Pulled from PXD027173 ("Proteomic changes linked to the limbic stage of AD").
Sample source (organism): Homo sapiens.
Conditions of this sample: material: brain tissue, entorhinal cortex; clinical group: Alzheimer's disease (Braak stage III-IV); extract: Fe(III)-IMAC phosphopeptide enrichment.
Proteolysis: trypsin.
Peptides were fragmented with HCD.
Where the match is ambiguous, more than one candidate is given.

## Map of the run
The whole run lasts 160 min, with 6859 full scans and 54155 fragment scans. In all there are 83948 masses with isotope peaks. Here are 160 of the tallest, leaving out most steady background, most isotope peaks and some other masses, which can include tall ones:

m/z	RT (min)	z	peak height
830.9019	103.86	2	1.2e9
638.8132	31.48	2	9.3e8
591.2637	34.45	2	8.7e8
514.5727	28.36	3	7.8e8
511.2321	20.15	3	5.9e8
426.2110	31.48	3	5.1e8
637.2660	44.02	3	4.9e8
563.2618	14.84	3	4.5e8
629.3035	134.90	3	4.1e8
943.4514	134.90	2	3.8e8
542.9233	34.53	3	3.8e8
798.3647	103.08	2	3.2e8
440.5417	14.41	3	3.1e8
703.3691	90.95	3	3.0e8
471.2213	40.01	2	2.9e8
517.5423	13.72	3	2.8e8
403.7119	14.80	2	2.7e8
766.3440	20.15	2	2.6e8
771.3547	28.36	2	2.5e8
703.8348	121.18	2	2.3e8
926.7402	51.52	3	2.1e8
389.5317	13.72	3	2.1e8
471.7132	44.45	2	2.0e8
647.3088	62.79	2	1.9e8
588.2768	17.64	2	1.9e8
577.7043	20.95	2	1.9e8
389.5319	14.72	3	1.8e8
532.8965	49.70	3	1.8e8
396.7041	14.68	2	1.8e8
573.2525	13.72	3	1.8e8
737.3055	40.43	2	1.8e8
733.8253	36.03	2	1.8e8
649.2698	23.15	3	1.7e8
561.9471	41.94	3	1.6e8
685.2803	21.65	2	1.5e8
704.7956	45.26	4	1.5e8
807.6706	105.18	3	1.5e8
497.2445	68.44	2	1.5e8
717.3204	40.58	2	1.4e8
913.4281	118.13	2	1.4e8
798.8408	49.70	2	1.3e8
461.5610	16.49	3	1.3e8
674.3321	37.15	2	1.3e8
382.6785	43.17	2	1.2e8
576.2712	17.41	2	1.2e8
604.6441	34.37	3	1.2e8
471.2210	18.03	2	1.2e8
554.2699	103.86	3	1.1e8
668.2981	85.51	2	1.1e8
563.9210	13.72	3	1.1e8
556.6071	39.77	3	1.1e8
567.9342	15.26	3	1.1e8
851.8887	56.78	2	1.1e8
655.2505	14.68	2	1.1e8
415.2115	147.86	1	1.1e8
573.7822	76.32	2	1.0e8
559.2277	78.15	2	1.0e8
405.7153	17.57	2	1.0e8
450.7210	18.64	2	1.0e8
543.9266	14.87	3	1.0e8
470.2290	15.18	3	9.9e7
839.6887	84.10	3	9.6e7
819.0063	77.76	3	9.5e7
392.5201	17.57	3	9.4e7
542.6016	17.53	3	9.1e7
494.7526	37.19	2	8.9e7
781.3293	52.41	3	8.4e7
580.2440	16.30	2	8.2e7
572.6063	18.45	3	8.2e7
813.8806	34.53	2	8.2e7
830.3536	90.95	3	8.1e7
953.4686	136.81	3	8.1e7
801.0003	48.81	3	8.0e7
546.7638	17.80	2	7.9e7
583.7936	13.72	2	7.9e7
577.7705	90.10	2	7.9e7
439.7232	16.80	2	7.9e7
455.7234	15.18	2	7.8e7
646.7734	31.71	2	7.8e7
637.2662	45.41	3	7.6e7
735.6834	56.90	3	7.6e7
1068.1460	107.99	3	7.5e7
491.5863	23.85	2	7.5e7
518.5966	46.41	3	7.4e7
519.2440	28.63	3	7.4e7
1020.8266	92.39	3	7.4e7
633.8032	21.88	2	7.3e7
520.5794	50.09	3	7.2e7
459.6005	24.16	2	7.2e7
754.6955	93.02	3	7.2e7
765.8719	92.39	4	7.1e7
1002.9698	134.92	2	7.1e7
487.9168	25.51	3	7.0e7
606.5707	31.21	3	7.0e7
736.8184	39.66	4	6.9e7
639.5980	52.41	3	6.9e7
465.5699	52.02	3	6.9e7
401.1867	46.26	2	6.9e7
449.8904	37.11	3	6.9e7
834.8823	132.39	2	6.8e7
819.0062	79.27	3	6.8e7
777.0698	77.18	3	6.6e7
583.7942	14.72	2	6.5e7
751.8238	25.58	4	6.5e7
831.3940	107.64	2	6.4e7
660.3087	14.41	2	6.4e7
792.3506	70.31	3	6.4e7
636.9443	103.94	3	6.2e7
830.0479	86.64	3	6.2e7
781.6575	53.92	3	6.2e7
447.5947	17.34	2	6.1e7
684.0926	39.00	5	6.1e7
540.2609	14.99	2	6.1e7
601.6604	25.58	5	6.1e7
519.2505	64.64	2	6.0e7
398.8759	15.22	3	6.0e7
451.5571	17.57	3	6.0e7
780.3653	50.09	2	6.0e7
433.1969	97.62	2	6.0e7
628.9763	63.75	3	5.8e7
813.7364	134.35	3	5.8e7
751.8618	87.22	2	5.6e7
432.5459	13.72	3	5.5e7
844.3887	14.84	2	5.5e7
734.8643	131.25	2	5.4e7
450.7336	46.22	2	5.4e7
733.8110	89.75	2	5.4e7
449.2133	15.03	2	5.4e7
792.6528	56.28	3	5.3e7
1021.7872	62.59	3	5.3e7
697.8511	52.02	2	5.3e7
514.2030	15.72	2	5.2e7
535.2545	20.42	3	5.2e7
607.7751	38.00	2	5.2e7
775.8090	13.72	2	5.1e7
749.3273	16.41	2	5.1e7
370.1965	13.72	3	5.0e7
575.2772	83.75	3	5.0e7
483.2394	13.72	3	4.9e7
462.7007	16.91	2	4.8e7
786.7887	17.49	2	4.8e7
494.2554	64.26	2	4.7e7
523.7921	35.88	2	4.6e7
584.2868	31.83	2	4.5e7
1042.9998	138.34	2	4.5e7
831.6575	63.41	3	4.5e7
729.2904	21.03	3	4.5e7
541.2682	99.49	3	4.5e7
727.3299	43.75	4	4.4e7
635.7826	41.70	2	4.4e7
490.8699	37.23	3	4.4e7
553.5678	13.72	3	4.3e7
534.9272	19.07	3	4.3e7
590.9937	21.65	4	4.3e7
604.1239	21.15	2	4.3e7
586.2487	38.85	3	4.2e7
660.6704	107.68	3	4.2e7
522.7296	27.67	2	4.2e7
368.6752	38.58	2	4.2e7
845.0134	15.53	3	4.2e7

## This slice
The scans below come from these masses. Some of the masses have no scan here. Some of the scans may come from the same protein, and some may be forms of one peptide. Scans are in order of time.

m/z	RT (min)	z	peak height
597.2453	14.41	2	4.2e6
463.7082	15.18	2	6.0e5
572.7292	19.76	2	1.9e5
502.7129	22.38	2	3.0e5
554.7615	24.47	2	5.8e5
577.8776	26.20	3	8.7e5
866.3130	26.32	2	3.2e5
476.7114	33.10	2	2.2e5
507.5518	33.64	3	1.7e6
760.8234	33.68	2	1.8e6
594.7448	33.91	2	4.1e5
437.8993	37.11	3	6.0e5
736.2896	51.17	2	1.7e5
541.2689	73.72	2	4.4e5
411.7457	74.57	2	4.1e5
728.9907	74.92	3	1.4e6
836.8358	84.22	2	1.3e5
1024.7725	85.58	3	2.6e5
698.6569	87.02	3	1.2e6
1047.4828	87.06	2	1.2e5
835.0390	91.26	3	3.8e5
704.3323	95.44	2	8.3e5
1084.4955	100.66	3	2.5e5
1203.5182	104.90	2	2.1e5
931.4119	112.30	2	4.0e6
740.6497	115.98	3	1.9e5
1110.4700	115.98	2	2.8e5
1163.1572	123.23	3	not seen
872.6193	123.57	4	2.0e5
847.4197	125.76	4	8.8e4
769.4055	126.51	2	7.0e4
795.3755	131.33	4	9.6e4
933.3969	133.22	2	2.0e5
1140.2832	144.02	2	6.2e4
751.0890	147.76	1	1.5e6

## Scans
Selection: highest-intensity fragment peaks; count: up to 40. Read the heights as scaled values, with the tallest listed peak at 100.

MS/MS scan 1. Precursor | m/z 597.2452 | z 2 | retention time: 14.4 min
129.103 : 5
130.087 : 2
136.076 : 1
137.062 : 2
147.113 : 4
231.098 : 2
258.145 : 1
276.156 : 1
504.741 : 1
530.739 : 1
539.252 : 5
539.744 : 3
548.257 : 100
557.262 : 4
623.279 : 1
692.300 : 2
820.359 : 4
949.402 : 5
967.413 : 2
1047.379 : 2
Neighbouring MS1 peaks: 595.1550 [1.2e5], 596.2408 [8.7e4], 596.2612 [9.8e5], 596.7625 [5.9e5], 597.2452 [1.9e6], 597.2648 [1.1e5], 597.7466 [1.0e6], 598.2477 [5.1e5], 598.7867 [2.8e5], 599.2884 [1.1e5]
Fragment matches: prec-H3PO4(2+) at 548.257; b(8)-H3PO4 at 949.402; y(1)-H2O at 129.103; y(1) at 147.113; b(7)-H3PO4 at 820.359; y(1)-NH3 at 130.087; b(6)-H3PO4 at 692.300; b(8) at 1047.379; y(2)-H2O at 258.145; y(2) at 276.156; b(5) at 623.279; Imm-Y at 136.076; y(8)-H3PO4(2+) at 504.741
Leading candidate: SSYRES[+79.9663]QEK
Chance of being right: 0.95
Protein: Receptor-type tyrosine-protein phosphatase zeta (PTPRZ1, P23471)

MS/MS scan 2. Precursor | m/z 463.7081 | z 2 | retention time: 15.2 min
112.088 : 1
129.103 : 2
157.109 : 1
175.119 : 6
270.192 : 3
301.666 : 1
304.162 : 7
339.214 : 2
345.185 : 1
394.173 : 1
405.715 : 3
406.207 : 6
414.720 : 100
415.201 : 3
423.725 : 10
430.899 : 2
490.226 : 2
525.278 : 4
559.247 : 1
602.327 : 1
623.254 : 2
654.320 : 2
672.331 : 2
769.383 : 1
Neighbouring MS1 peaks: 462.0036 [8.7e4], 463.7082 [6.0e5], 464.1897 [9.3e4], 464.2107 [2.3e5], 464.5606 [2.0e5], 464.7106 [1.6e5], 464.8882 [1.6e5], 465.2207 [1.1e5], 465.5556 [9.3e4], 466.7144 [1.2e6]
Fragment matches: prec-H3PO4(2+) at 414.720; y(2) at 304.162; y(1) at 175.119; b(5)-H3PO4 at 525.278; b(2) at 270.192; b(6)-H3PO4 at 654.320; b(3)-H3PO4 at 339.214; y(4) at 490.226; y(6)-H3PO4 at 672.331; b(5) at 623.254; y(5)-H3PO4 at 559.247; Imm-R-NH3 at 112.088; y(1)-H2O at 157.109
Leading candidate: RLS[+79.9663]GEER
Chance of being right: 0.99
Protein: M-phase phosphoprotein 8 (MPHOSPH8, Q99549)

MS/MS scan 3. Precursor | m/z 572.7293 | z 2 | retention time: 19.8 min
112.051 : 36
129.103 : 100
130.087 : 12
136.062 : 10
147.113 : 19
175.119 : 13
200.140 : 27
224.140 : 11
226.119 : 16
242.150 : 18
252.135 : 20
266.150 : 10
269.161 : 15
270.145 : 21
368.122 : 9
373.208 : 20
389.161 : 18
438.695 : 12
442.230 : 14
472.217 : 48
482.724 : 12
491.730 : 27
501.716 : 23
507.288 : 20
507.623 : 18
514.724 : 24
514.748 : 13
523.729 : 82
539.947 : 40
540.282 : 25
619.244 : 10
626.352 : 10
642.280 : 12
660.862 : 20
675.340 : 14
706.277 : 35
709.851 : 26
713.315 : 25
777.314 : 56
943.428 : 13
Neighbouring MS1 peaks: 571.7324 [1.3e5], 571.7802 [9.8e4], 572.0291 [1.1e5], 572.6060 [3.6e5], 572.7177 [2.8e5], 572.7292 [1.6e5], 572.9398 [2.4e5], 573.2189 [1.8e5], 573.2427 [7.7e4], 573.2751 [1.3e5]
Fragment matches: y(1)-H2O at 129.103; y(1) at 147.113; y(1)-NH3 at 130.087
Leading candidate: MSPSYHQS[+79.9663]K
Chance of being right: 0.15
Competing matches: MS[+79.9663]PSYHQSK (prob. 0.10); MSPS[+79.9663]YHQSK (prob. 0.05)
Protein: Vacuolar protein sorting-associated protein 8 homolog (VPS8, Q8N3P4), if the peptide is right

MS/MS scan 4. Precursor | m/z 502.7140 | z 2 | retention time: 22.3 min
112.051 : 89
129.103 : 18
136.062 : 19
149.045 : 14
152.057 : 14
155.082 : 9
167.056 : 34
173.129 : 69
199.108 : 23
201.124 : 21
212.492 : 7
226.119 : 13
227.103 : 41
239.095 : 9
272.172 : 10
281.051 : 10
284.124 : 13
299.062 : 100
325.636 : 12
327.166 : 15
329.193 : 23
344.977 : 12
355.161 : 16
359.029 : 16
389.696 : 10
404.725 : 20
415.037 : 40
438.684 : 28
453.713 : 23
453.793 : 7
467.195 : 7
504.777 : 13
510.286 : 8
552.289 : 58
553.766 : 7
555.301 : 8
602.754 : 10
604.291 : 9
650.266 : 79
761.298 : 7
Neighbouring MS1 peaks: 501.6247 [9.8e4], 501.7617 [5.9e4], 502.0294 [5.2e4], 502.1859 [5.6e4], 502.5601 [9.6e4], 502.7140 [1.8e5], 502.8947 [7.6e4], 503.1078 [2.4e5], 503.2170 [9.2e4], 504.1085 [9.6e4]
Fragment matches: y(6) at 650.266; y(6)-H3PO4 at 552.289; y(8)(2+) at 438.684; y(3) at 329.193; b(4) at 355.161; a(4) at 327.166; b(3) at 226.119; int. GPE at 284.124; y(6)(2+) at 325.636; y(8)-H3PO4(2+) at 389.696; y(9)(2+) at 467.195; y(7)-H2O at 761.298
Leading candidate: AGPEPGS[+79.9663]PGR
Chance of being right: 0.99
Protein: Vacuolar protein sorting-associated protein 37D (VPS37D, Q86XT2)

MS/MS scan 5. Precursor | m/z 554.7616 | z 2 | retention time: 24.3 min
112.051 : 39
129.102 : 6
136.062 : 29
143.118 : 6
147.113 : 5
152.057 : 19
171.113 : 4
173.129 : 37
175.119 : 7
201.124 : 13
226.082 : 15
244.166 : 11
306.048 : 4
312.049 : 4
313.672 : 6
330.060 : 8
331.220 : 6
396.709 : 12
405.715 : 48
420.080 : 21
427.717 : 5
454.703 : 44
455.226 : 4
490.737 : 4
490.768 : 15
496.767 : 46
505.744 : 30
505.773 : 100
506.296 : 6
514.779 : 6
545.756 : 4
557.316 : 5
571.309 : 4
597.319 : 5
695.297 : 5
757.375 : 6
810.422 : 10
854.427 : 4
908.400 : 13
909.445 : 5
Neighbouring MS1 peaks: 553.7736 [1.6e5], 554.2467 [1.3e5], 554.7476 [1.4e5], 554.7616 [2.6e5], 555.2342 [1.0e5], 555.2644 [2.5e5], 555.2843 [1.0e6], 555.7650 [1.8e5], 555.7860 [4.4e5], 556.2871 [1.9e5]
Fragment matches: prec-H3PO4(2+) at 505.773; y(7)-H3PO4(2+) at 405.715; y(7)(2+) at 454.703; a(2) at 173.129; y(7) at 908.400; b(2) at 201.124; y(7)-H3PO4 at 810.422; y(1) at 175.119; y(2) at 331.220; y(5)-H3PO4(2+) at 313.672; y(4) at 557.316; prec-H2O(2+) at 545.756
Leading candidate: SLPSS[+79.9663]PERR
Chance of being right: 0.95
Competing matches: SLPS[+79.9663]SPERR (prob. 0.05)
Protein: Protein phosphatase 1 regulatory subunit 3D (PPP1R3D, O95685)

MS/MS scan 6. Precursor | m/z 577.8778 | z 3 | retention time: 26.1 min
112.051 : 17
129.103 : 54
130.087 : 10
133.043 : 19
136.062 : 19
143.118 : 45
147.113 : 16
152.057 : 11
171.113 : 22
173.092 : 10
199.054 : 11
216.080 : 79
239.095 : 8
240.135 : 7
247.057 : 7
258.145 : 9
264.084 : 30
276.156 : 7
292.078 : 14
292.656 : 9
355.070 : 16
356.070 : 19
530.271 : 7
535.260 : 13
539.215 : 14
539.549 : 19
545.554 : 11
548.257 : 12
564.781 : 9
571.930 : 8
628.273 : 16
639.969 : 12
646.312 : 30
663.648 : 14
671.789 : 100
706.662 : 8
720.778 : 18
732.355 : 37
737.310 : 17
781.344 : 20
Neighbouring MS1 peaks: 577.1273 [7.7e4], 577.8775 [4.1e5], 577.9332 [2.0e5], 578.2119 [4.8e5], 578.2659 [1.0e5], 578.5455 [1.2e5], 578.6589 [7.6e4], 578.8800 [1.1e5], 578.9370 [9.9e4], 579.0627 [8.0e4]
Fragment matches: y(11)-H3PO4(2+) at 671.789; y(1)-H2O at 129.103; a(2) at 264.084; a(1) at 133.043; y(11)(2+) at 720.778; y(12)-H3PO4(2+) at 737.310; y(10)-H3PO4(2+) at 628.273; y(1) at 147.113; b(2) at 292.078; y(9)-H3PO4(2+) at 548.257; y(1)-NH3 at 130.087; y(2)-H2O at 258.145; y(2) at 276.156
Leading candidate: C[+57.0215]MSC[+57.0215]S[+79.9663]SYRESQEK
Chance of being right: 0.40
Competing matches: C[+57.0215]MSC[+57.0215]SSYRES[+79.9663]QEK (prob. 0.35); C[+57.0215]MSC[+57.0215]SS[+79.9663]YRESQEK (prob. 0.25)
Protein: Receptor-type tyrosine-protein phosphatase zeta (PTPRZ1, P23471)

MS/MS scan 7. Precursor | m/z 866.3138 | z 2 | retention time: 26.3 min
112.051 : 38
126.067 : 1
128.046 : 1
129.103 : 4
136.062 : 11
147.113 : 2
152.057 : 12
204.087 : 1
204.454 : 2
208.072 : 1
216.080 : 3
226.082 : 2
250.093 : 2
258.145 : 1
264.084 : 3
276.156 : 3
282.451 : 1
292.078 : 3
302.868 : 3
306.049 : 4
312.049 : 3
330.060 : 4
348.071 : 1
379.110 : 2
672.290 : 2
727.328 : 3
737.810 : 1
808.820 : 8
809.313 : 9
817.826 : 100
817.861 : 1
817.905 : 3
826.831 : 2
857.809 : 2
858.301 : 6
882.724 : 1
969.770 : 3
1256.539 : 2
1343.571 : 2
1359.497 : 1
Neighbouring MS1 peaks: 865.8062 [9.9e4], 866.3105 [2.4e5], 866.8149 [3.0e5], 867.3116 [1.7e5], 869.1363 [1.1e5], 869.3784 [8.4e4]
Fragment matches: y(1)-H2O at 129.103; a(2) at 264.084; b(2) at 292.078; y(2) at 276.156; b(3) at 379.110; y(1) at 147.113; prec-NH3(2+) at 857.809; y(2)-H2O at 258.145
Leading candidate: C[+57.0215]MSC[+57.0215]SS[+79.9663]YRESQEK
Chance of being right: 0.30
Competing matches: C[+57.0215]MSC[+57.0215]SSYRES[+79.9663]QEK (prob. 0.25); C[+57.0215]MSC[+57.0215]S[+79.9663]SYRESQEK (prob. 0.25)
Protein: Receptor-type tyrosine-protein phosphatase zeta (PTPRZ1, P23471)

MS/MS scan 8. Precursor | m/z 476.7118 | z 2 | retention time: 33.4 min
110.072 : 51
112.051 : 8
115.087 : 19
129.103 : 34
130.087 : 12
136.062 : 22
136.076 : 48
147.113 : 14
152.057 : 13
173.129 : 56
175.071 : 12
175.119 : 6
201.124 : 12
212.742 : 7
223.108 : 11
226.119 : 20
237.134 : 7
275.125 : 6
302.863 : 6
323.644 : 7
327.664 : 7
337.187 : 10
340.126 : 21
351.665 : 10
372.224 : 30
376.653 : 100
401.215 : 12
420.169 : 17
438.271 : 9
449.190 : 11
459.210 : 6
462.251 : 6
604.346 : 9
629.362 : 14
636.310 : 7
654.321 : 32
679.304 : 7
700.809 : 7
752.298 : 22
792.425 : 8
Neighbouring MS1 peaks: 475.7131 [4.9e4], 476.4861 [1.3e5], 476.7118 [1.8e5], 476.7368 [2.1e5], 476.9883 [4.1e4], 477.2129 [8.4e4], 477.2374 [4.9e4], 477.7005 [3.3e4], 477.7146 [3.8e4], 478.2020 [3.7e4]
Against scan 5, the neutral mass is about 156.10 Da lighter. Recurring here: that scan's b(2) and y(1). Shifted by that mass, divided by the ion's charge: scan 5's y(4) to 401.215 (y(3) here), y(7) to 752.298 (y(6) here), y(7)(2+) to 376.653 (y(6)(2+) here).
Fragment matches: y(6)(2+) at 376.653; a(2) at 173.129; y(6)-H3PO4 at 654.321; y(6) at 752.298; y(3) at 401.215; b(2) at 201.124; y(6)-H3PO4(2+) at 327.664; y(1) at 175.119
Leading candidate: SLPSS[+79.9663]PER
Chance of being right: 0.65
Competing matches: SLPS[+79.9663]SPER (prob. 0.25)
Protein: Protein phosphatase 1 regulatory subunit 3D (PPP1R3D, O95685)

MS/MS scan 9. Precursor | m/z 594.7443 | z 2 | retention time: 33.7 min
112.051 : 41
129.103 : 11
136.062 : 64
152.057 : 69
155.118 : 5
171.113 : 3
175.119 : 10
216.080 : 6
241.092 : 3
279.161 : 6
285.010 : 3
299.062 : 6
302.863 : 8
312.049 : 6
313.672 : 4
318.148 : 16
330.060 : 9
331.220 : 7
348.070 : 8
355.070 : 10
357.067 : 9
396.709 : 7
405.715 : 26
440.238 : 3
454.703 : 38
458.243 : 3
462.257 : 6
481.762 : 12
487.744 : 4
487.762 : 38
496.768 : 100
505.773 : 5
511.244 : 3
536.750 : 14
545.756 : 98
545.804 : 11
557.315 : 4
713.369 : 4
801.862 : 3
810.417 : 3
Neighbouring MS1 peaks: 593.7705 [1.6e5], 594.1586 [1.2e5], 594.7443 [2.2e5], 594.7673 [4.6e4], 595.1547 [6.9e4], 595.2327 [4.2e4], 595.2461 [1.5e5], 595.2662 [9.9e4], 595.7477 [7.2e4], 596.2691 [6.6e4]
Against scan 5, the neutral mass is about 79.97 Da heavier. The peaks in common include that scan's y(1), y(2), y(4) and y(7)(2+).
Fragment matches: prec-H3PO4(2+) at 545.756; y(7)(2+) at 454.703; y(7)-H3PO4(2+) at 405.715; y(1) at 175.119; y(2) at 331.220; y(8)-H3PO4(2+) at 462.257; y(4)(2+) at 279.161; y(5)-H3PO4(2+) at 313.672; y(6)-H3PO4 at 713.369; y(4) at 557.315; y(8)(2+) at 511.244; y(7)-H3PO4 at 810.417
Leading candidate: S[+79.9663]LPSS[+79.9663]PERR
Chance of being right: 0.95
Protein: Protein phosphatase 1 regulatory subunit 3D (PPP1R3D, O95685)

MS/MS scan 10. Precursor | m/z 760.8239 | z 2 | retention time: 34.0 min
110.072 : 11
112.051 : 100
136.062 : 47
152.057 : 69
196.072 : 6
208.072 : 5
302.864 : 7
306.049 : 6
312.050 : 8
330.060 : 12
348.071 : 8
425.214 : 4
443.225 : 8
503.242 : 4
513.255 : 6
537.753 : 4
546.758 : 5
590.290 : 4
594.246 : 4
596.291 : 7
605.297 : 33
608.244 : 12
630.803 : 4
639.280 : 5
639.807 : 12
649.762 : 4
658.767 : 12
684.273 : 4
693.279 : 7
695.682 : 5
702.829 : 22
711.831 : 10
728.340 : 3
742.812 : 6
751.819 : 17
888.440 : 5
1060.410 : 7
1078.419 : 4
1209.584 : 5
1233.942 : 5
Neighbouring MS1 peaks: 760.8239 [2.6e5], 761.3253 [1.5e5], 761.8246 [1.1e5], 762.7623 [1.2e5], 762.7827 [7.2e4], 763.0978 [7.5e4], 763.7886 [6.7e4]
Fragment matches: y(12)(2+) at 605.297; prec-H2O(2+) at 751.819; y(13)-H3PO4(2+) at 639.807; b(12)(2+) at 608.244; b(13)(2+) at 658.767; Imm-H at 110.072; prec-H3PO4(2+) at 711.831; y(4) at 443.225; y(12)-H2O(2+) at 596.291; b(11)-H2O at 1060.410; b(14)-H2O(2+) at 693.279; y(10)(2+) at 513.255; y(9) at 888.440; y(12) at 1209.584; b(13)-H2O(2+) at 649.762; b(11) at 1078.419; y(4)-H2O at 425.214
Leading candidate: GSS[+79.9663]PSHSATSVHTSV
Chance of being right: 0.98
Protein: Phosphatidylinositol-3-phosphate phosphatase MTMR1 (MTMR1, Q13613)

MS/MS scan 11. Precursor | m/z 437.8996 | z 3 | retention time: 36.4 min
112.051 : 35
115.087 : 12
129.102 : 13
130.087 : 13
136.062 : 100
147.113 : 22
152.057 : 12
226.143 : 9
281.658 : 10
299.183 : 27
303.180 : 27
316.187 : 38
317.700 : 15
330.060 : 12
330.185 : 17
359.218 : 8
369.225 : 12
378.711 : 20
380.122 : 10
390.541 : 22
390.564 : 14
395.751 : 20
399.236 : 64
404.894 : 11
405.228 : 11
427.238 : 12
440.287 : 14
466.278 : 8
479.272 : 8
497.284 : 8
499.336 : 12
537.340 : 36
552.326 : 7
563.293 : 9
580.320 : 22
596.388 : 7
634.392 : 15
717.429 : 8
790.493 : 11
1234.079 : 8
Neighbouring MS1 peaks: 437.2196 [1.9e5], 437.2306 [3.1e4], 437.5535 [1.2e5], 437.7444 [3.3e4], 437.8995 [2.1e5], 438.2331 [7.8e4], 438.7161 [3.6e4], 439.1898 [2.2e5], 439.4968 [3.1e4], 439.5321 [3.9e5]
Fragment matches: y(5) at 537.340; b(3) at 299.183; b(6)-H3PO4 at 580.320; y(1) at 147.113; y(6)(2+) at 317.700; y(6) at 634.392; y(4) at 440.287; y(1)-H2O at 129.102; y(1)-NH3 at 130.087; int. PTT[+79.9663] at 380.122; y(7)-H3PO4 at 717.429; y(7)-H3PO4(2+) at 359.218; b(5)-H2O at 479.272; b(5) at 497.284
Leading candidate: RAAPTT[+79.9663]PPPPVK
Chance of being right: 0.90
Protein: NCK-interacting protein with SH3 domain (NCKIPSD, Q9NZQ3)

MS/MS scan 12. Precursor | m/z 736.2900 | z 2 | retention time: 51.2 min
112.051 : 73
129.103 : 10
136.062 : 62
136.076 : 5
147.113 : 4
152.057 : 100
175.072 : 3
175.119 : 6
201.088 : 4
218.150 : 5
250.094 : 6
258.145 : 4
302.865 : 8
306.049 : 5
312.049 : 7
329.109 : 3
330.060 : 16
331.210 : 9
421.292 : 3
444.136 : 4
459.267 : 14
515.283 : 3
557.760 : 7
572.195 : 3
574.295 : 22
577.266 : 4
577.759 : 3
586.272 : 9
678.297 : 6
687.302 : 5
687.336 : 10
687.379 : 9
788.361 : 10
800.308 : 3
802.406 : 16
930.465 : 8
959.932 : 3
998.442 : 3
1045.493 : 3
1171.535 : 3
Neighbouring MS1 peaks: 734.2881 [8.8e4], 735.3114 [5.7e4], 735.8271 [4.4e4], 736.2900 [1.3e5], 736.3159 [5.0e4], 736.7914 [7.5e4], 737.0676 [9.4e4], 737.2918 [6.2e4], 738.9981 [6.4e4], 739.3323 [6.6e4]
Fragment matches: y(6) at 574.295; y(8) at 802.406; y(5) at 459.267; y(3) at 331.210; y(12)-H3PO4(2+) at 586.272; y(7) at 687.379; y(9) at 930.465; y(11)-H3PO4(2+) at 557.760; y(1) at 175.119; prec-H3PO4(2+) at 687.302; b(5)-H3PO4 at 444.136; y(12)-H3PO4 at 1171.535; y(10) at 1045.493; a(2) at 175.072; b(8)-H3PO4 at 800.308; b(4)-H3PO4 at 329.109; b(6)-H3PO4 at 572.195
Leading candidate: DSGS[+79.9663]DQDLDGAGVR
Chance of being right: 0.98
Protein: Zinc finger CCCH domain-containing protein 18 (ZC3H18, Q86VM9)

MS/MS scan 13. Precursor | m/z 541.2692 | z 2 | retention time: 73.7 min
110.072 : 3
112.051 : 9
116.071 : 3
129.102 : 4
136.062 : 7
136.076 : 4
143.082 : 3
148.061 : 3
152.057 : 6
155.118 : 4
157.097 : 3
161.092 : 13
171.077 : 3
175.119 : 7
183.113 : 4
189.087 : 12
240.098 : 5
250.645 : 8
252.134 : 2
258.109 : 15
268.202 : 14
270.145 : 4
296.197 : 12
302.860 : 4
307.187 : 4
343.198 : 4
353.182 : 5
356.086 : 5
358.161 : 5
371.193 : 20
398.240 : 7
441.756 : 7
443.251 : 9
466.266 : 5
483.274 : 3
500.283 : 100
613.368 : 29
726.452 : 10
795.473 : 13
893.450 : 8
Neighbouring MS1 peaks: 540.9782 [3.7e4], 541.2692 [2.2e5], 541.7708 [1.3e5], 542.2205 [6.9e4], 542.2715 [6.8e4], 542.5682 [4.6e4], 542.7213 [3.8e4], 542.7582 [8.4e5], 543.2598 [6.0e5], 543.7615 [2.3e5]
Fragment matches: y(4) at 500.283; y(5) at 613.368; b(4)-H3PO4 at 371.193; b(3)-H3PO4 at 258.109; y(7)-H3PO4 at 795.473; a(2) at 161.092; b(2) at 189.087; y(6) at 726.452; y(7) at 893.450; y(4)(2+) at 250.645; y(7)-H3PO4(2+) at 398.240; y(1) at 175.119; y(8)-H3PO4(2+) at 441.756; b(3) at 356.086; y(5)(2+) at 307.187; b(2)-H2O at 171.077
Leading candidate: TSS[+79.9663]IIPVER
Chance of being right: 0.99
Protein: Receptor-type tyrosine-protein phosphatase zeta (PTPRZ1, P23471)

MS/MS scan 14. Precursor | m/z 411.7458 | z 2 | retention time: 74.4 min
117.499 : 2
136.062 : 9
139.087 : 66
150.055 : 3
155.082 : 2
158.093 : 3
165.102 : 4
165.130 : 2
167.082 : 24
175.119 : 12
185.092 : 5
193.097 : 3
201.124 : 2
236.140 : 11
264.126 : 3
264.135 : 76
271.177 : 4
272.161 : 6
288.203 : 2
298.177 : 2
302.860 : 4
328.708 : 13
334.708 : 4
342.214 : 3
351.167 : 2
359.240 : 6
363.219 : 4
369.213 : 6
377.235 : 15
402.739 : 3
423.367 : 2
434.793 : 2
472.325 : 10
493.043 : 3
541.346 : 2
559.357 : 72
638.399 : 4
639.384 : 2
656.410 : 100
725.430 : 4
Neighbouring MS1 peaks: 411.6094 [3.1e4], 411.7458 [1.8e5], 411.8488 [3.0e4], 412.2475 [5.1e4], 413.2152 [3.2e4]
Fragment matches: y(6) at 656.410; b(3) at 264.135; y(5) at 559.357; a(2) at 139.087; b(2) at 167.082; y(7)(2+) at 377.235; y(6)(2+) at 328.708; y(1) at 175.119; a(3) at 236.140; y(4) at 472.325; int. SLA at 272.161; int. PSLA at 369.213; y(3) at 359.240; int. PS at 185.092; y(6)-H2O at 638.399; y(2)-NH3 at 271.177; y(1)-NH3 at 158.093; y(3)-NH3 at 342.214; prec-H2O(2+) at 402.739; y(2) at 288.203; y(5)-H2O at 541.346; y(6)-NH3 at 639.384; int. PSL at 298.177; b(4) at 351.167; int. SL at 201.124
Leading candidate: S[-18.0106]PPSLALR
Chance of being right: 0.90
Protein: Rho guanine nucleotide exchange factor 11 (ARHGEF11, O15085)

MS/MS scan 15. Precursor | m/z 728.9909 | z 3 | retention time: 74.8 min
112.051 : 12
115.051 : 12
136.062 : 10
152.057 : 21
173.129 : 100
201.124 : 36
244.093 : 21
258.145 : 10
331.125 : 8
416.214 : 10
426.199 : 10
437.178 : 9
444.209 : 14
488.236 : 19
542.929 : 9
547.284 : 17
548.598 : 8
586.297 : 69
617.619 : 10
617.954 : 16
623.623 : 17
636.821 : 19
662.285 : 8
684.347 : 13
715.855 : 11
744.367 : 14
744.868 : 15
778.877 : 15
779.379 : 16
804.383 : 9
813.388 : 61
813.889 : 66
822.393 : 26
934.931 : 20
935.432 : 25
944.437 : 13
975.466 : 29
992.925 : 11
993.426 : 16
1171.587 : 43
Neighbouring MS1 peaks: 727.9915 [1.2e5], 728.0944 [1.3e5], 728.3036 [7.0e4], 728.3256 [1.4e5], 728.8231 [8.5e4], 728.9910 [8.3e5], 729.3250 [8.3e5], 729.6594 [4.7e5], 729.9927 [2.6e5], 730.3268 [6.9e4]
Fragment matches: a(2) at 173.129; y(11)(2+) at 586.297; y(11) at 1171.587; b(2) at 201.124; y(9) at 975.466; y(17)-H3PO4(2+) at 822.393; int. GGE at 244.093; y(9)(2+) at 488.236; y(12)(2+) at 636.821; y(5) at 547.284; y(16)-H3PO4(2+) iso1 at 779.379; y(20)(2+) iso1 at 993.426; y(15)(2+) iso1 at 744.868; y(16)-H3PO4(2+) at 778.877; y(15)(2+) at 744.367; b(5) at 444.209; y(6) at 684.347; int. GG at 115.051; y(20)(2+) at 992.925; y(14)(2+) at 715.855; b(5)-H2O at 426.199; b(3) at 258.145; y(7)(2+) at 416.214; y(20)(3+) at 662.285; int. GGES at 331.125
Leading candidate: SLGGESS[+79.9663]GGTTPVGSFHTEAAR
Chance of being right: 0.90
Competing matches: SLGGES[+79.9663]SGGTTPVGSFHTEAAR (prob. 0.05)
Protein: Rho guanine nucleotide exchange factor 11 (ARHGEF11, O15085)

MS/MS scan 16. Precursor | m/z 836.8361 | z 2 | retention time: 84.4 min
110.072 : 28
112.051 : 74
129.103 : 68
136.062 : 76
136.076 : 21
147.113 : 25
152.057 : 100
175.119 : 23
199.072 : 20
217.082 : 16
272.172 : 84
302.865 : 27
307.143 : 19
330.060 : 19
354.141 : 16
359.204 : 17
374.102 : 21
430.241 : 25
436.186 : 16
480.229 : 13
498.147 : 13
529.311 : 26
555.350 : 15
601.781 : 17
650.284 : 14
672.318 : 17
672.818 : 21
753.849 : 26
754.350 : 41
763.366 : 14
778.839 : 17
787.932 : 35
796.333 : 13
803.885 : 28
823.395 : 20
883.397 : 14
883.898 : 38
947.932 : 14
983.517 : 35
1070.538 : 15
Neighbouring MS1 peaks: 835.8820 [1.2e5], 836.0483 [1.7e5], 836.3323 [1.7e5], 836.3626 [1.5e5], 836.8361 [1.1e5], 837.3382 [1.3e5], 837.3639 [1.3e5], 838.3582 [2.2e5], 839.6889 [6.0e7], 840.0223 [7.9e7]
Fragment matches: y(2) at 272.172; y(9) at 983.517; y(5) at 529.311; y(4) at 430.241; y(1) at 175.119; b(3)-H2O at 374.102; y(3) at 359.204
Leading candidate: EM[+15.9949]DMS[+79.9663]PEEVVASPR
Chance of being right: 0.50
Competing matches: EMDM[+15.9949]S[+79.9663]PEEVVASPR (prob. 0.40)
Protein: E3 ubiquitin-protein ligase TRIM32 (TRIM32, Q13049)

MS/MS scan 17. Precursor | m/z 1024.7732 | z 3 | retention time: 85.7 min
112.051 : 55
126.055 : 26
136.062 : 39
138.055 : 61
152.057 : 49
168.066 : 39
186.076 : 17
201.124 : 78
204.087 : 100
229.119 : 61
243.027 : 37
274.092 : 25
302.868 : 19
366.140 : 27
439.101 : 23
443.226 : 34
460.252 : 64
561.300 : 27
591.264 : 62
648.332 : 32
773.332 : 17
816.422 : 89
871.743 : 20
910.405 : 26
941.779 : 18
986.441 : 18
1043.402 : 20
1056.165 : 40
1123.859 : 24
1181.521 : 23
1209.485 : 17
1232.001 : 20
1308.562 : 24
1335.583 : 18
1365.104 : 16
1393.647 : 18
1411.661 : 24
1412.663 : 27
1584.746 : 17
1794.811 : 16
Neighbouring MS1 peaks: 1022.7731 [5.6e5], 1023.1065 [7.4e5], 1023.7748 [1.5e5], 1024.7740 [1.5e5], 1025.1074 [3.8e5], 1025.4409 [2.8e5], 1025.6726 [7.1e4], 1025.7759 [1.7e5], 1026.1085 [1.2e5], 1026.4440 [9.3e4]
Fragment matches: y(8) at 816.422; a(2) at 201.124; y(4) at 460.252; y(11)(2+) at 591.264; b(2) at 229.119; y(4)-NH3 at 443.226; y(6) at 648.332; y(5) at 561.300; b(14) iso1 at 1412.663; b(14) at 1411.661; y(11) at 1181.521; b(14)-H2O at 1393.647; y(23)(2+) at 1209.485
Leading candidate: EVLGQQGYIGHGGDPSS[+79.9663]EPTS[+79.9663]PASTPSTR
Chance of being right: 0.45
Competing matches: EVLGQQGYIGHGGDPS[+79.9663]SEPTS[+79.9663]PASTPSTR (prob. 0.30); EVLGQQGYIGHGGDPSS[+79.9663]EPT[+79.9663]SPASTPSTR (prob. 0.05)
Protein: Tripartite motif-containing protein 46 (TRIM46, Q7Z4K8)

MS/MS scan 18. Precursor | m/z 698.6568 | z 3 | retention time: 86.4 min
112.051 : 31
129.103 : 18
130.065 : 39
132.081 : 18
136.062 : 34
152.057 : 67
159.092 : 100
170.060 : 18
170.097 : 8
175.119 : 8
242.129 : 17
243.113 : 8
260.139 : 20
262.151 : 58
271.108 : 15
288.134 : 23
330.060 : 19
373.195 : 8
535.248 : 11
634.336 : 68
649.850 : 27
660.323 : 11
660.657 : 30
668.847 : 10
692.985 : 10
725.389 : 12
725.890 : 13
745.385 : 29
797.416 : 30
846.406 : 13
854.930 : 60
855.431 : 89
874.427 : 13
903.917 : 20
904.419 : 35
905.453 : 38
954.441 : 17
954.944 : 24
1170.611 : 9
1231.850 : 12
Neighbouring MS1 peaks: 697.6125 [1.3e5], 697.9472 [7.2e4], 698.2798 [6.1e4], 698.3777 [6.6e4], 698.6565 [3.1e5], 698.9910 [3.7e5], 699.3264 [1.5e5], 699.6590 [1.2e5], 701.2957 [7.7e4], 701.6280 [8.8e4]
Fragment matches: Imm-W at 159.092; y(17)-H3PO4(2+) iso1 at 855.431; y(12)(2+) at 634.336; y(17)-H3PO4(2+) at 854.930; y(2) at 262.151; y(18)-H3PO4(2+) at 905.453; y(17)(2+) iso1 at 904.419; y(16)-H3PO4(2+) at 797.416; y(7) at 745.385; y(18)(2+) iso1 at 954.944; b(2) at 288.134; a(2) at 260.139; y(17)(2+) at 903.917; y(18)(2+) at 954.441; y(8) at 874.427; y(16)(2+) at 846.406; y(14)-H3PO4(2+) iso1 at 725.890; y(14)-H3PO4(2+) at 725.389; y(5) at 535.248; y(13)-H3PO4(2+) at 668.847; prec-NH3(3+) at 692.985; y(11) at 1170.611; y(7)(2+) at 373.195; y(1) at 175.119
Leading candidate: WTDGSLS[+79.9663]PPAKEPLASDSR
Chance of being right: 0.99
Protein: Rho guanine nucleotide exchange factor 11 (ARHGEF11, O15085)

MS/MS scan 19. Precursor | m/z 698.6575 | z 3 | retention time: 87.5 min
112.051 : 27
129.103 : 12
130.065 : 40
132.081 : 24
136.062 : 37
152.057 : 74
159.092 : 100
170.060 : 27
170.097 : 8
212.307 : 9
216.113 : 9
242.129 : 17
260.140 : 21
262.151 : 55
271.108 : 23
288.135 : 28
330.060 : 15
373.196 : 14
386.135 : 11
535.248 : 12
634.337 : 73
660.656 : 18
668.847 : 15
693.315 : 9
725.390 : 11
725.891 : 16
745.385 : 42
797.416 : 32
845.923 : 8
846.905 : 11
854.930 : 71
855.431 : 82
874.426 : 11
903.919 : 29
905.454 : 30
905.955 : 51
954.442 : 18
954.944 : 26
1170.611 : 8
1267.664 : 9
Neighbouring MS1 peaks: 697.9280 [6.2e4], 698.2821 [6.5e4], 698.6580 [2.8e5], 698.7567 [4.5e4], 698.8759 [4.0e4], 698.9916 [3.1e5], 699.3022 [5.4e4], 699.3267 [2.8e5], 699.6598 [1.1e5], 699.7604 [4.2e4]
The same precursor as scan 18. Shared peaks include that scan's y(5), y(7), y(7)(2+), y(8), y(11), y(12)(2+), y(17)(2+) and y(18)(2+).
Fragment matches: Imm-W at 159.092; y(17)-H3PO4(2+) iso1 at 855.431; y(12)(2+) at 634.337; y(17)-H3PO4(2+) at 854.930; y(2) at 262.151; y(18)-H3PO4(2+) iso1 at 905.955; y(7) at 745.385; y(16)-H3PO4(2+) at 797.416; y(18)-H3PO4(2+) at 905.454; y(17)(2+) at 903.919; b(2) at 288.135; y(18)(2+) iso1 at 954.944; a(2) at 260.140; y(18)(2+) at 954.442; y(14)-H3PO4(2+) iso1 at 725.891; y(13)-H3PO4(2+) at 668.847; y(7)(2+) at 373.196; y(5) at 535.248; y(8) at 874.426; y(14)-H3PO4(2+) at 725.390; y(12) at 1267.664; y(11) at 1170.611
Leading candidate: WTDGSLS[+79.9663]PPAKEPLASDSR
Chance of being right: 0.99
Protein: Rho guanine nucleotide exchange factor 11 (ARHGEF11, O15085)

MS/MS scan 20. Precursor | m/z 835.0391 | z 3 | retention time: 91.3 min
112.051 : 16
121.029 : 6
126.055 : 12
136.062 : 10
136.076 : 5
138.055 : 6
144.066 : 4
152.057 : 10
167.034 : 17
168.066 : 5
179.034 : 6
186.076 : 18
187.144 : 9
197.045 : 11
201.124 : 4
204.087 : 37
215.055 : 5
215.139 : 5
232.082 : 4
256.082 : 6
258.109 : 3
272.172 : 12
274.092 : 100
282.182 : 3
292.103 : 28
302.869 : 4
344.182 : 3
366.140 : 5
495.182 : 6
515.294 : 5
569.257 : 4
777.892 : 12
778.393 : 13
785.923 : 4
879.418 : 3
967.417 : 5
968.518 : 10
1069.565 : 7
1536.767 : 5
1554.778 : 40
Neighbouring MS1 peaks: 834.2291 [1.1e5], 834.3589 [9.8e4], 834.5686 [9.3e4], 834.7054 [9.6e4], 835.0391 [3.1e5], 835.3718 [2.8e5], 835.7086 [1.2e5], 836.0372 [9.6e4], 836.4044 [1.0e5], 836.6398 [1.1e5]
Fragment matches: y(8) at 879.418
Leading candidate: RHSFMSTEPLS[+79.9663]AEASLSSDSQR
Chance of being right: 0.20
Competing matches: RHSFMST[+79.9663]EPLSAEASLSSDSQR (prob. 0.10); RHSFMS[+79.9663]TEPLSAEASLSSDSQR (prob. 0.10); RHS[+79.9663]FMSTEPLSAEASLSSDSQR (prob. 0.10)
Protein: RUN domain-containing protein 3A (RUNDC3A, Q59EK9), if the peptide is right

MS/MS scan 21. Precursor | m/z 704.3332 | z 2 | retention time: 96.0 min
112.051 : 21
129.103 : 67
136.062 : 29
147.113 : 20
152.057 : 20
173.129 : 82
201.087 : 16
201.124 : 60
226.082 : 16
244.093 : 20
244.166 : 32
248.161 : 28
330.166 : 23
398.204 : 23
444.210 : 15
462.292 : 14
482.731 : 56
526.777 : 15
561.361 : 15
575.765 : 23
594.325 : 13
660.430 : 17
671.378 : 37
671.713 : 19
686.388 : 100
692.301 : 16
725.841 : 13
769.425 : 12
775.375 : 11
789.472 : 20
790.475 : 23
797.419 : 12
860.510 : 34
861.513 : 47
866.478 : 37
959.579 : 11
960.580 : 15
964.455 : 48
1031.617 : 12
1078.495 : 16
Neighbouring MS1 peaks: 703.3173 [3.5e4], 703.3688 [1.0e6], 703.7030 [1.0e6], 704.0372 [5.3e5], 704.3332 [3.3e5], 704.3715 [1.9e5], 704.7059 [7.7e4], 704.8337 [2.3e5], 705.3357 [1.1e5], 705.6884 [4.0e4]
Fragment matches: y(6) at 686.388; a(2) at 173.129; y(1)-H2O at 129.103; b(2) at 201.124; y(8)(2+) at 482.731; y(8) at 964.455; y(8)-H3PO4 at 866.478; y(2) at 244.166; b(3) at 330.166; int. EN at 244.093; y(1) at 147.113; int. EN-H2O at 226.082; y(9) at 1078.495; b(4) at 444.210; y(7)-H3PO4 at 769.425
Leading candidate: SLENPT[+79.9663]PPFTPK
Chance of being right: 0.99
Protein: Rho guanine nucleotide exchange factor 11 (ARHGEF11, O15085)

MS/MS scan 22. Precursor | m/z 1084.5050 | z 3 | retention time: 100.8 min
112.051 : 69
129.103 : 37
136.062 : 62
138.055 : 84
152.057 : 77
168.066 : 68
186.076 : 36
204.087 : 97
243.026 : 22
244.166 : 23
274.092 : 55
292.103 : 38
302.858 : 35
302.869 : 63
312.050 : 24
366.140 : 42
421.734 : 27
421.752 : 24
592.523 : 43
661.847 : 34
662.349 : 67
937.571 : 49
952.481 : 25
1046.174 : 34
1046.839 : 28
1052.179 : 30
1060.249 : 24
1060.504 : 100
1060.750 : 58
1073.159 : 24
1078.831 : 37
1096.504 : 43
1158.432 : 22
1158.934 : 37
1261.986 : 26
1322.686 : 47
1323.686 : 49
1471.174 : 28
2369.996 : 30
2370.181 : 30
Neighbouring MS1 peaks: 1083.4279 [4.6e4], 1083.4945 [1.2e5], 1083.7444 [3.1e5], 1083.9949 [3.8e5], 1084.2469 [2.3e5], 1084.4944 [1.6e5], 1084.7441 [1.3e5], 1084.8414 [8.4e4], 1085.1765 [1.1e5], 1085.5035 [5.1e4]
Fragment matches: -
Leading candidate: no peptide assigned

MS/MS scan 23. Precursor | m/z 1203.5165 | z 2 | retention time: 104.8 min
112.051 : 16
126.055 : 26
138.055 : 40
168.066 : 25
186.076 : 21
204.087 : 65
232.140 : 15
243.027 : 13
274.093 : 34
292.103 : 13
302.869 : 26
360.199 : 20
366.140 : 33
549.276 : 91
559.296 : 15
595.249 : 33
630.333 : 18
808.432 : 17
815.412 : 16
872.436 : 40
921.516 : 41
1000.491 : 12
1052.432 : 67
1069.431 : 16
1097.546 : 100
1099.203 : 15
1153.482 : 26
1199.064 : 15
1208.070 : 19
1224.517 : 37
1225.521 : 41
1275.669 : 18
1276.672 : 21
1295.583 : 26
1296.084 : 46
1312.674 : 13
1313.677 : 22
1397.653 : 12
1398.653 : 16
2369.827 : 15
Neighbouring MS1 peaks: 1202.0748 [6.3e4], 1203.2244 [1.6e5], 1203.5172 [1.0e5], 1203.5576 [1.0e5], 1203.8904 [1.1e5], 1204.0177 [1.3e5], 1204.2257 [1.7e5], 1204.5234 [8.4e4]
Fragment matches: y(10) at 1052.432; y(12) iso1 at 1225.521; y(12) at 1224.517; y(5) at 595.249; y(11) at 1153.482; b(10) at 1069.431
Leading candidate: SASSYSDIEEIATPDSSAPSS[+79.9663]PK
Chance of being right: 0.35
Competing matches: SASSYSDIEEIATPDSSAPS[+79.9663]SPK (prob. 0.20)
Protein: Neuron navigator 1 (NAV1, Q8NEY1), if the peptide is right

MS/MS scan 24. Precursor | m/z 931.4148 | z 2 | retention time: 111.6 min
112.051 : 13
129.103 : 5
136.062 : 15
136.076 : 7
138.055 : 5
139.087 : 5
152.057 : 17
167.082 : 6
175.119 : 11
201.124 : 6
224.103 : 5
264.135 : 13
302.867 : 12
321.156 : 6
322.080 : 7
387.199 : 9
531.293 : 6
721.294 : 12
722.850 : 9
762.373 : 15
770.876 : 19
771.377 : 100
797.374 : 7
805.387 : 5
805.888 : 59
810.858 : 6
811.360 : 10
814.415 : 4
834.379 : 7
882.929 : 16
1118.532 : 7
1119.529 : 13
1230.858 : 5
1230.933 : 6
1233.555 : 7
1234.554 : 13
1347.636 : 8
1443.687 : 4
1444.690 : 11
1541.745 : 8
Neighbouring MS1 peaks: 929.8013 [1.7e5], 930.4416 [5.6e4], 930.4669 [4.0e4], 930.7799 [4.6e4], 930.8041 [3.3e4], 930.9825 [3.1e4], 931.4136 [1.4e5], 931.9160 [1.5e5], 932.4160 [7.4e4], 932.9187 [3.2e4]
Fragment matches: -
Leading candidate: unassigned

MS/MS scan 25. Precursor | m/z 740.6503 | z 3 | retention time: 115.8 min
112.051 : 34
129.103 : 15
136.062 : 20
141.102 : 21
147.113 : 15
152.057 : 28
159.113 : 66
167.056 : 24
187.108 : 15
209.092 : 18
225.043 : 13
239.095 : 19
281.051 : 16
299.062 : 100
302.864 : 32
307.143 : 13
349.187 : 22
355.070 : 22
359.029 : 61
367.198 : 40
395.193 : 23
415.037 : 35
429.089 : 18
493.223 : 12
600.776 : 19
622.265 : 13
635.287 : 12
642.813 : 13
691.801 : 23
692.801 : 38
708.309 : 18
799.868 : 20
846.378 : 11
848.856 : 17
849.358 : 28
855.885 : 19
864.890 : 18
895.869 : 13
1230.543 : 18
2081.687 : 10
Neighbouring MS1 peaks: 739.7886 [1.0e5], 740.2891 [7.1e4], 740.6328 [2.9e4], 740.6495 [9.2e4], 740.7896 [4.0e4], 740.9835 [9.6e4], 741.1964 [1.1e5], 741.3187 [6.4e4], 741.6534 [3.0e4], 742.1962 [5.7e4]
Fragment matches: a(4) at 367.198; y(12)-H3PO4(2+) at 692.801; y(14)(2+) iso1 at 849.358; b(4) at 395.193; y(14)-H3PO4(2+) at 799.868; y(10)(2+) at 600.776; b(2) at 209.092; y(14)(2+) at 848.856; y(1)-H2O at 129.103; y(1) at 147.113; y(2) at 307.143; y(4) at 622.265; y(3) at 493.223; y(11)-H3PO4(2+) at 635.287
Leading candidate: [-17.0265]-QPSVETLDS[+79.9663]PTGSHVEWC[+57.0215]K
Chance of being right: 0.95
Protein: Phosphatidylinositol-3-phosphate phosphatase MTMR1 (MTMR1, Q13613)

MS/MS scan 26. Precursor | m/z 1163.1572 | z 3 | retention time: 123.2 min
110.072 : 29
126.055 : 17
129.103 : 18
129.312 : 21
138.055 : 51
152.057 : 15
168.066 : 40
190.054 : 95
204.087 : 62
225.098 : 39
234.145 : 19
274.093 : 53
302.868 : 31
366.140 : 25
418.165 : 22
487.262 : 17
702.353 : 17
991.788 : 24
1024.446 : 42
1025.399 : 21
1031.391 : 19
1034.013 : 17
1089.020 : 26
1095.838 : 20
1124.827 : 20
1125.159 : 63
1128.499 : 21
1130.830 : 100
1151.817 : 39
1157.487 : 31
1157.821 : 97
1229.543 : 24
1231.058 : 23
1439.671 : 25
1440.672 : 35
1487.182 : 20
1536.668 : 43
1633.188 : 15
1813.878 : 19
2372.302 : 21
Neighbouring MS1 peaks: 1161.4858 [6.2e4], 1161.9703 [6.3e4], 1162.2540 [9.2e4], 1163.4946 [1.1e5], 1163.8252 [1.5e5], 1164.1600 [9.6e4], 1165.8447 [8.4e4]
Fragment matches: prec-NH3(3+) iso1 at 1157.821; b(4)-H2O(2+) at 204.087; b(19)-H3PO4(2+) at 1024.446; b(2) at 225.098; y(12) iso1 at 1440.672; prec-NH3(3+) at 1157.487; Imm-H at 110.072; y(12) at 1439.671; y(10) at 1229.543; b(10) at 1031.391; y(2) at 234.145; y(1)-H2O at 129.103
Leading candidate: HSAESSTSEDNS[+79.9663]PEHPYLPLVTDEDSWYSK
Chance of being right: 0.30
Competing matches: HSAESSTSEDNSPEHPY[+79.9663]LPLVTDEDSWYSK (prob. 0.30)
Protein: RUN domain-containing protein 3A (RUNDC3A, Q59EK9), if the peptide is right

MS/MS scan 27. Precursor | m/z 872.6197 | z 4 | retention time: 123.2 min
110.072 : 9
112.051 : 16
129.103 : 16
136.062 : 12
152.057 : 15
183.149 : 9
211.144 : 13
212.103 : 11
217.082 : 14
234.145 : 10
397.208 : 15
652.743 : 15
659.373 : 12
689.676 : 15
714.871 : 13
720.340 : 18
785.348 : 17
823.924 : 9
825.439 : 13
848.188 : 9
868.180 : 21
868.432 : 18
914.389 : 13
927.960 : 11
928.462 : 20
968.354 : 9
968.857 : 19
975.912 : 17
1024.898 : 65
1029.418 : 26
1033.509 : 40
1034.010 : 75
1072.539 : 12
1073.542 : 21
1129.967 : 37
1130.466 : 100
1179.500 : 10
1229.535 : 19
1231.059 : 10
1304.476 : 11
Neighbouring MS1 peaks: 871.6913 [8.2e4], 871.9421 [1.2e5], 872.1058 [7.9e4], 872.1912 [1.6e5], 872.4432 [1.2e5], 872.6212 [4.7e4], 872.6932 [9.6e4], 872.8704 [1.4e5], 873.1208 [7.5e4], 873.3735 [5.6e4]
Fragment matches: y(9) at 1130.466; b(18)(2+) at 1024.898; b(20)(2+) at 1129.967; y(8) at 1029.418; b(17)(2+) iso1 at 968.857; y(10) at 1229.535; y(12)(2+) at 720.340; b(18)-H3PO4(2+) at 975.912; y(6) at 785.348; y(1)-H2O at 129.103; y(3) at 397.208; int. ES at 217.082; y(7) at 914.389; int. LP at 211.144; b(21)(2+) at 1179.500; y(2) at 234.145; b(17)(2+) at 968.354; int. LP-CO at 183.149; Imm-H at 110.072
Leading candidate: HSAESSTSEDNS[+79.9663]PEHPYLPLVTDEDSWYSK
Chance of being right: 0.25
Competing matches: HS[+79.9663]AESSTSEDNSPEHPYLPLVTDEDSWYSK (prob. 0.25); HSAES[+79.9663]STSEDNSPEHPYLPLVTDEDSWYSK (prob. 0.10); HSAESS[+79.9663]TSEDNSPEHPYLPLVTDEDSWYSK (prob. 0.10)
Protein: RUN domain-containing protein 3A (RUNDC3A, Q59EK9), if the peptide is right

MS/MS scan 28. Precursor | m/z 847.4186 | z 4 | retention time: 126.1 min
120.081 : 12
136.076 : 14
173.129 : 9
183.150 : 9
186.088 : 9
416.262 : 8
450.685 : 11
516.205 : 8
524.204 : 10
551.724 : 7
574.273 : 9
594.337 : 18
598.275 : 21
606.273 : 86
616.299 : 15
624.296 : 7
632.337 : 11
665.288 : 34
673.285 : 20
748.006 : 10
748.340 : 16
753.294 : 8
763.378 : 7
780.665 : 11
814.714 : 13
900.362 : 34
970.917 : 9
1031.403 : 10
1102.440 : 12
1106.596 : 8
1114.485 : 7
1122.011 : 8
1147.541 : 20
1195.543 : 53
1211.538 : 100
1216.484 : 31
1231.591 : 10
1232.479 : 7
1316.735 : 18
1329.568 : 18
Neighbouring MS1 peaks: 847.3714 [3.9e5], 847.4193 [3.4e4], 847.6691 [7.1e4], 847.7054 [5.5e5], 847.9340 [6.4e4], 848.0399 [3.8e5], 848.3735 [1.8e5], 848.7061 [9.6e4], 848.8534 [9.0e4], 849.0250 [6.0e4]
Fragment matches: y(5) at 594.337; y(12) at 1316.735; Imm-Y at 136.076; b(18)-NH3(2+) at 970.917; y(10) at 1106.596
Leading candidate: QHSLPSSEHLGADGGLY[+79.9663]QIPLPSSQIPPQPR
Chance of being right: 0.45
Competing matches: QHS[+79.9663]LPSSEHLGADGGLYQIPLPSSQIPPQPR (prob. 0.05)
Protein: NCK-interacting protein with SH3 domain (NCKIPSD, Q9NZQ3), if the peptide is right

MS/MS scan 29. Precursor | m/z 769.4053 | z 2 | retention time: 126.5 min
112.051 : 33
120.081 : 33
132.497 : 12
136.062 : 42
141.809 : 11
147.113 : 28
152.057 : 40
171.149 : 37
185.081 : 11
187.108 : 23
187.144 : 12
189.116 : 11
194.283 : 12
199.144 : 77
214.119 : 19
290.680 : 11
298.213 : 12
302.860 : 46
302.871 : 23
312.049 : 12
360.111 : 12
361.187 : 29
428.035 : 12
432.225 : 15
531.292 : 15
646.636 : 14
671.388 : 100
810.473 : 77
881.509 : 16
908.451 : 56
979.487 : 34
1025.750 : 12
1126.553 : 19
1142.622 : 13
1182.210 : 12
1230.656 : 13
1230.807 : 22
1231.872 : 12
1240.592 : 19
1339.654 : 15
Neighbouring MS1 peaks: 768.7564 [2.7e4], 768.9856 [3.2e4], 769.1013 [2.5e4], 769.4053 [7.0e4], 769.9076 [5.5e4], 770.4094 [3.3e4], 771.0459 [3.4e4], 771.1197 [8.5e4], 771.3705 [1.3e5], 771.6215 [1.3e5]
Fragment matches: b(2) at 199.144; y(7)-H3PO4 at 810.473; y(7) at 908.451; a(2) at 171.149; y(8) at 979.487; Imm-F at 120.081; int. VNF at 361.187; y(1) at 147.113; y(10) at 1240.592; int. VN at 214.119; y(9) at 1126.553; y(8)-H3PO4 at 881.509; int. VNFA at 432.225; y(10)-H3PO4 at 1142.622; b(3) at 298.213
Leading candidate: VVVNFAPT[+79.9663]IQEIK
Chance of being right: 0.99
Protein: Neuronal growth regulator 1 (NEGR1, Q7Z3B1)

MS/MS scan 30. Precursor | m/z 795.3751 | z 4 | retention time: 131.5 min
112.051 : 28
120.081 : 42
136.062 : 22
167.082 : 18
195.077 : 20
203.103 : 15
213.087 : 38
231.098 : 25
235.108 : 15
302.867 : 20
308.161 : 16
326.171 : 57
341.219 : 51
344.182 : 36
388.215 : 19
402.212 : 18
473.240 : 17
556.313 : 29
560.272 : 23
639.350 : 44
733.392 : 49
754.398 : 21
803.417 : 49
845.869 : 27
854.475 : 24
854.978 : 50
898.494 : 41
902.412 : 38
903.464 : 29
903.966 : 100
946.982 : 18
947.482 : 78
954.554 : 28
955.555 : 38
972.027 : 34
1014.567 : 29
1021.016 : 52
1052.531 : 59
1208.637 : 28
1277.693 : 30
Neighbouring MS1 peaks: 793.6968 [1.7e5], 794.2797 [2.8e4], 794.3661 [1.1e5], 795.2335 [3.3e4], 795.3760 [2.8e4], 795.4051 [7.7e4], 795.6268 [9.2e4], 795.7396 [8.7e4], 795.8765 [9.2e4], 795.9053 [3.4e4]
Fragment matches: int. IGGL at 341.219; b(8) at 803.417; y(7) at 733.392; y(13)-H3PO4(2+) at 639.350; b(17)(2+) at 902.412; y(13)-H3PO4 at 1277.693; y(11)(2+) at 556.313; y(10) at 1014.567; b(16)(2+) at 845.869; b(8)(2+) at 402.212
Leading candidate: HSHTIGGLPESDDQSELPS[+79.9663]PPALPMSLSAK
Chance of being right: 0.60
Protein: Neuron navigator 1 (NAV1, Q8NEY1), if the peptide is right

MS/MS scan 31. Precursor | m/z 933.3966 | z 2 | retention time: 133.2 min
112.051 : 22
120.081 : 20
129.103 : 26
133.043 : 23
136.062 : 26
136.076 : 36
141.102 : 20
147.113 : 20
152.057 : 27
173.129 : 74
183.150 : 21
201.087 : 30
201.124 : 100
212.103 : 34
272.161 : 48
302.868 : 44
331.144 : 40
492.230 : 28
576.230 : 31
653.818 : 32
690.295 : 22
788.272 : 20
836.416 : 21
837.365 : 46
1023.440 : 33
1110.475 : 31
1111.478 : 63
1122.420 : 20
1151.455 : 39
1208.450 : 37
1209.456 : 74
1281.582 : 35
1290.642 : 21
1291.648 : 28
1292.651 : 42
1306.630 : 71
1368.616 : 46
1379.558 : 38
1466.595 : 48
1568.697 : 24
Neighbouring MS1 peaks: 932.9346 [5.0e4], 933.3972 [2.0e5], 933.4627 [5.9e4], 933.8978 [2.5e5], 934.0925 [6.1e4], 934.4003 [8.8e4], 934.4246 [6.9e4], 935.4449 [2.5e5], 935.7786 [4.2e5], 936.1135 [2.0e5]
Fragment matches: b(2) at 201.124; a(2) at 173.129; b(3) at 272.161; y(7)-H3PO4 at 837.365; y(9) at 1208.450; y(8)-H3PO4 at 1023.440; y(9)-H3PO4 at 1110.475; y(4) at 492.230; y(1)-H2O at 129.103; y(6)-H3PO4 at 690.295; y(1) at 147.113; y(6) at 788.272; Imm-F at 120.081
Leading candidate: SLAESGLSWFS[+79.9663]ESEEK
Chance of being right: 0.95
Protein: Neuron navigator 1 (NAV1, Q8NEY1)

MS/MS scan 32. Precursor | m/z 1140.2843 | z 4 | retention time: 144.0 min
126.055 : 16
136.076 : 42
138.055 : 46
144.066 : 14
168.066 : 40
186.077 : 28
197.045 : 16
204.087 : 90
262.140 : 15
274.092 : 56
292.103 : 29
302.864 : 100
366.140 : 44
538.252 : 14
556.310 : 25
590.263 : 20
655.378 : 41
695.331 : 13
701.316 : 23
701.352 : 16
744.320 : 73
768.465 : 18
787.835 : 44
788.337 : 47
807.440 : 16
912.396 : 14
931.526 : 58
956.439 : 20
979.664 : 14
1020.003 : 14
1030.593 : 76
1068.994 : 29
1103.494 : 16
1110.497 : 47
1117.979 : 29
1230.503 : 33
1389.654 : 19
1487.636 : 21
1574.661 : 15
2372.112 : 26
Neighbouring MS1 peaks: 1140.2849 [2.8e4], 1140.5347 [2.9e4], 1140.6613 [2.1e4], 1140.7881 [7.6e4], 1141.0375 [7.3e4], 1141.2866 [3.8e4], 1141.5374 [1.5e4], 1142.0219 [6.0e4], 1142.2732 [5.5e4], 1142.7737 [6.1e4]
Fragment matches: -
Leading candidate: not identified

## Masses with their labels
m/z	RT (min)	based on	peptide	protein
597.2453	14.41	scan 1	SSYRES[+79.9663]QEK	PTPRZ1
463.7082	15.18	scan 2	RLS[+79.9663]GEER	MPHOSPH8
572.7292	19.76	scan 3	MSPSYHQS[+79.9663]K (only a guess)	VPS8, if the peptide is right
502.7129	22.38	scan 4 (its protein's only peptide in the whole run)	AGPEPGS[+79.9663]PGR	VPS37D (rests on one peptide)
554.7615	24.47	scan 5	SLPSS[+79.9663]PERR (site uncertain)	PPP1R3D
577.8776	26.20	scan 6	C[+57.0215]MSC[+57.0215]S[+79.9663]SYRESQEK (site uncertain)	PTPRZ1
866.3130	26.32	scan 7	C[+57.0215]MSC[+57.0215]SS[+79.9663]YRESQEK (site uncertain)	PTPRZ1
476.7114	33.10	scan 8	SLPSS[+79.9663]PER (site uncertain)	PPP1R3D
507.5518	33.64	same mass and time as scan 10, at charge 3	GSS[+79.9663]PSHSATSVHTSV	MTMR1
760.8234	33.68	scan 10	GSS[+79.9663]PSHSATSVHTSV	MTMR1
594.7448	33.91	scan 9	S[+79.9663]LPSS[+79.9663]PERR	PPP1R3D
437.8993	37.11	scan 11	RAAPTT[+79.9663]PPPPVK	NCKIPSD
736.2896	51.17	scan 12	DSGS[+79.9663]DQDLDGAGVR	ZC3H18
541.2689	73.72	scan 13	TSS[+79.9663]IIPVER	PTPRZ1
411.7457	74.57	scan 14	S[-18.0106]PPSLALR	ARHGEF11
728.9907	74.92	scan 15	SLGGESS[+79.9663]GGTTPVGSFHTEAAR (site uncertain)	ARHGEF11
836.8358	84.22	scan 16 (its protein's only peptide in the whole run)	EM[+15.9949]DMS[+79.9663]PEEVVASPR (site uncertain)	TRIM32 (rests on one peptide)
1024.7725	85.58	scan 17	EVLGQQGYIGHGGDPSS[+79.9663]EPTS[+79.9663]PASTPSTR (site uncertain)	TRIM46
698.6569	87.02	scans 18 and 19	WTDGSLS[+79.9663]PPAKEPLASDSR	ARHGEF11
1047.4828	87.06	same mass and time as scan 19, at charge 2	WTDGSLS[+79.9663]PPAKEPLASDSR	ARHGEF11
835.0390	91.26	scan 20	RHSFMSTEPLS[+79.9663]AEASLSSDSQR (only a guess)	RUNDC3A, if the peptide is right
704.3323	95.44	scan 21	SLENPT[+79.9663]PPFTPK	ARHGEF11
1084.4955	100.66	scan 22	no label	-
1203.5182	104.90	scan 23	SASSYSDIEEIATPDSSAPSS[+79.9663]PK (only a guess)	NAV1, if the peptide is right
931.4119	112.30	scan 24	no label	-
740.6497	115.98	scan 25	[-17.0265]-QPSVETLDS[+79.9663]PTGSHVEWC[+57.0215]K	MTMR1
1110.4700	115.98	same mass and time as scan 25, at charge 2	[-17.0265]-QPSVETLDS[+79.9663]PTGSHVEWC[+57.0215]K	MTMR1
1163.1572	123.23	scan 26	HSAESSTSEDNS[+79.9663]PEHPYLPLVTDEDSWYSK (only a guess)	RUNDC3A, if the peptide is right
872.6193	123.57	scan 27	HSAESSTSEDNS[+79.9663]PEHPYLPLVTDEDSWYSK (only a guess)	RUNDC3A, if the peptide is right
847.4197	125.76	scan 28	QHSLPSSEHLGADGGLY[+79.9663]QIPLPSSQIPPQPR (only a guess)	NCKIPSD, if the peptide is right
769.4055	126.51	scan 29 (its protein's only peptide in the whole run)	VVVNFAPT[+79.9663]IQEIK	NEGR1 (rests on one peptide)
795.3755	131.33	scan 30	HSHTIGGLPESDDQSELPS[+79.9663]PPALPMSLSAK (uncertain)	NAV1, if the peptide is right
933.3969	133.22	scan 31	SLAESGLSWFS[+79.9663]ESEEK	NAV1
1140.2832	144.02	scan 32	no label	-
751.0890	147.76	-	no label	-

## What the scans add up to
- Scans 1, 6, 7 and 13: 3 peptides of Receptor-type tyrosine-protein phosphatase zeta (PTPRZ1, P23471). These scans cover residues 1442-1454 and 2054-2062 of its 2315 residues.
- Scans 5, 8 and 9: 2 peptides of Protein phosphatase 1 regulatory subunit 3D (PPP1R3D, O95685). These scans cover residues 74-82 of its 299 residues.
- Scans 10 and 25: 2 peptides of Phosphatidylinositol-3-phosphate phosphatase MTMR1 (MTMR1, Q13613). These scans cover residues 41-59 and 651-665 of its 665 residues.
- Scans 14, 15, 18, 19 and 21: 4 peptides of Rho guanine nucleotide exchange factor 11 (ARHGEF11, O15085). These scans cover residues 663-674, 1413-1420 and 1452-1492 of its 1522 residues.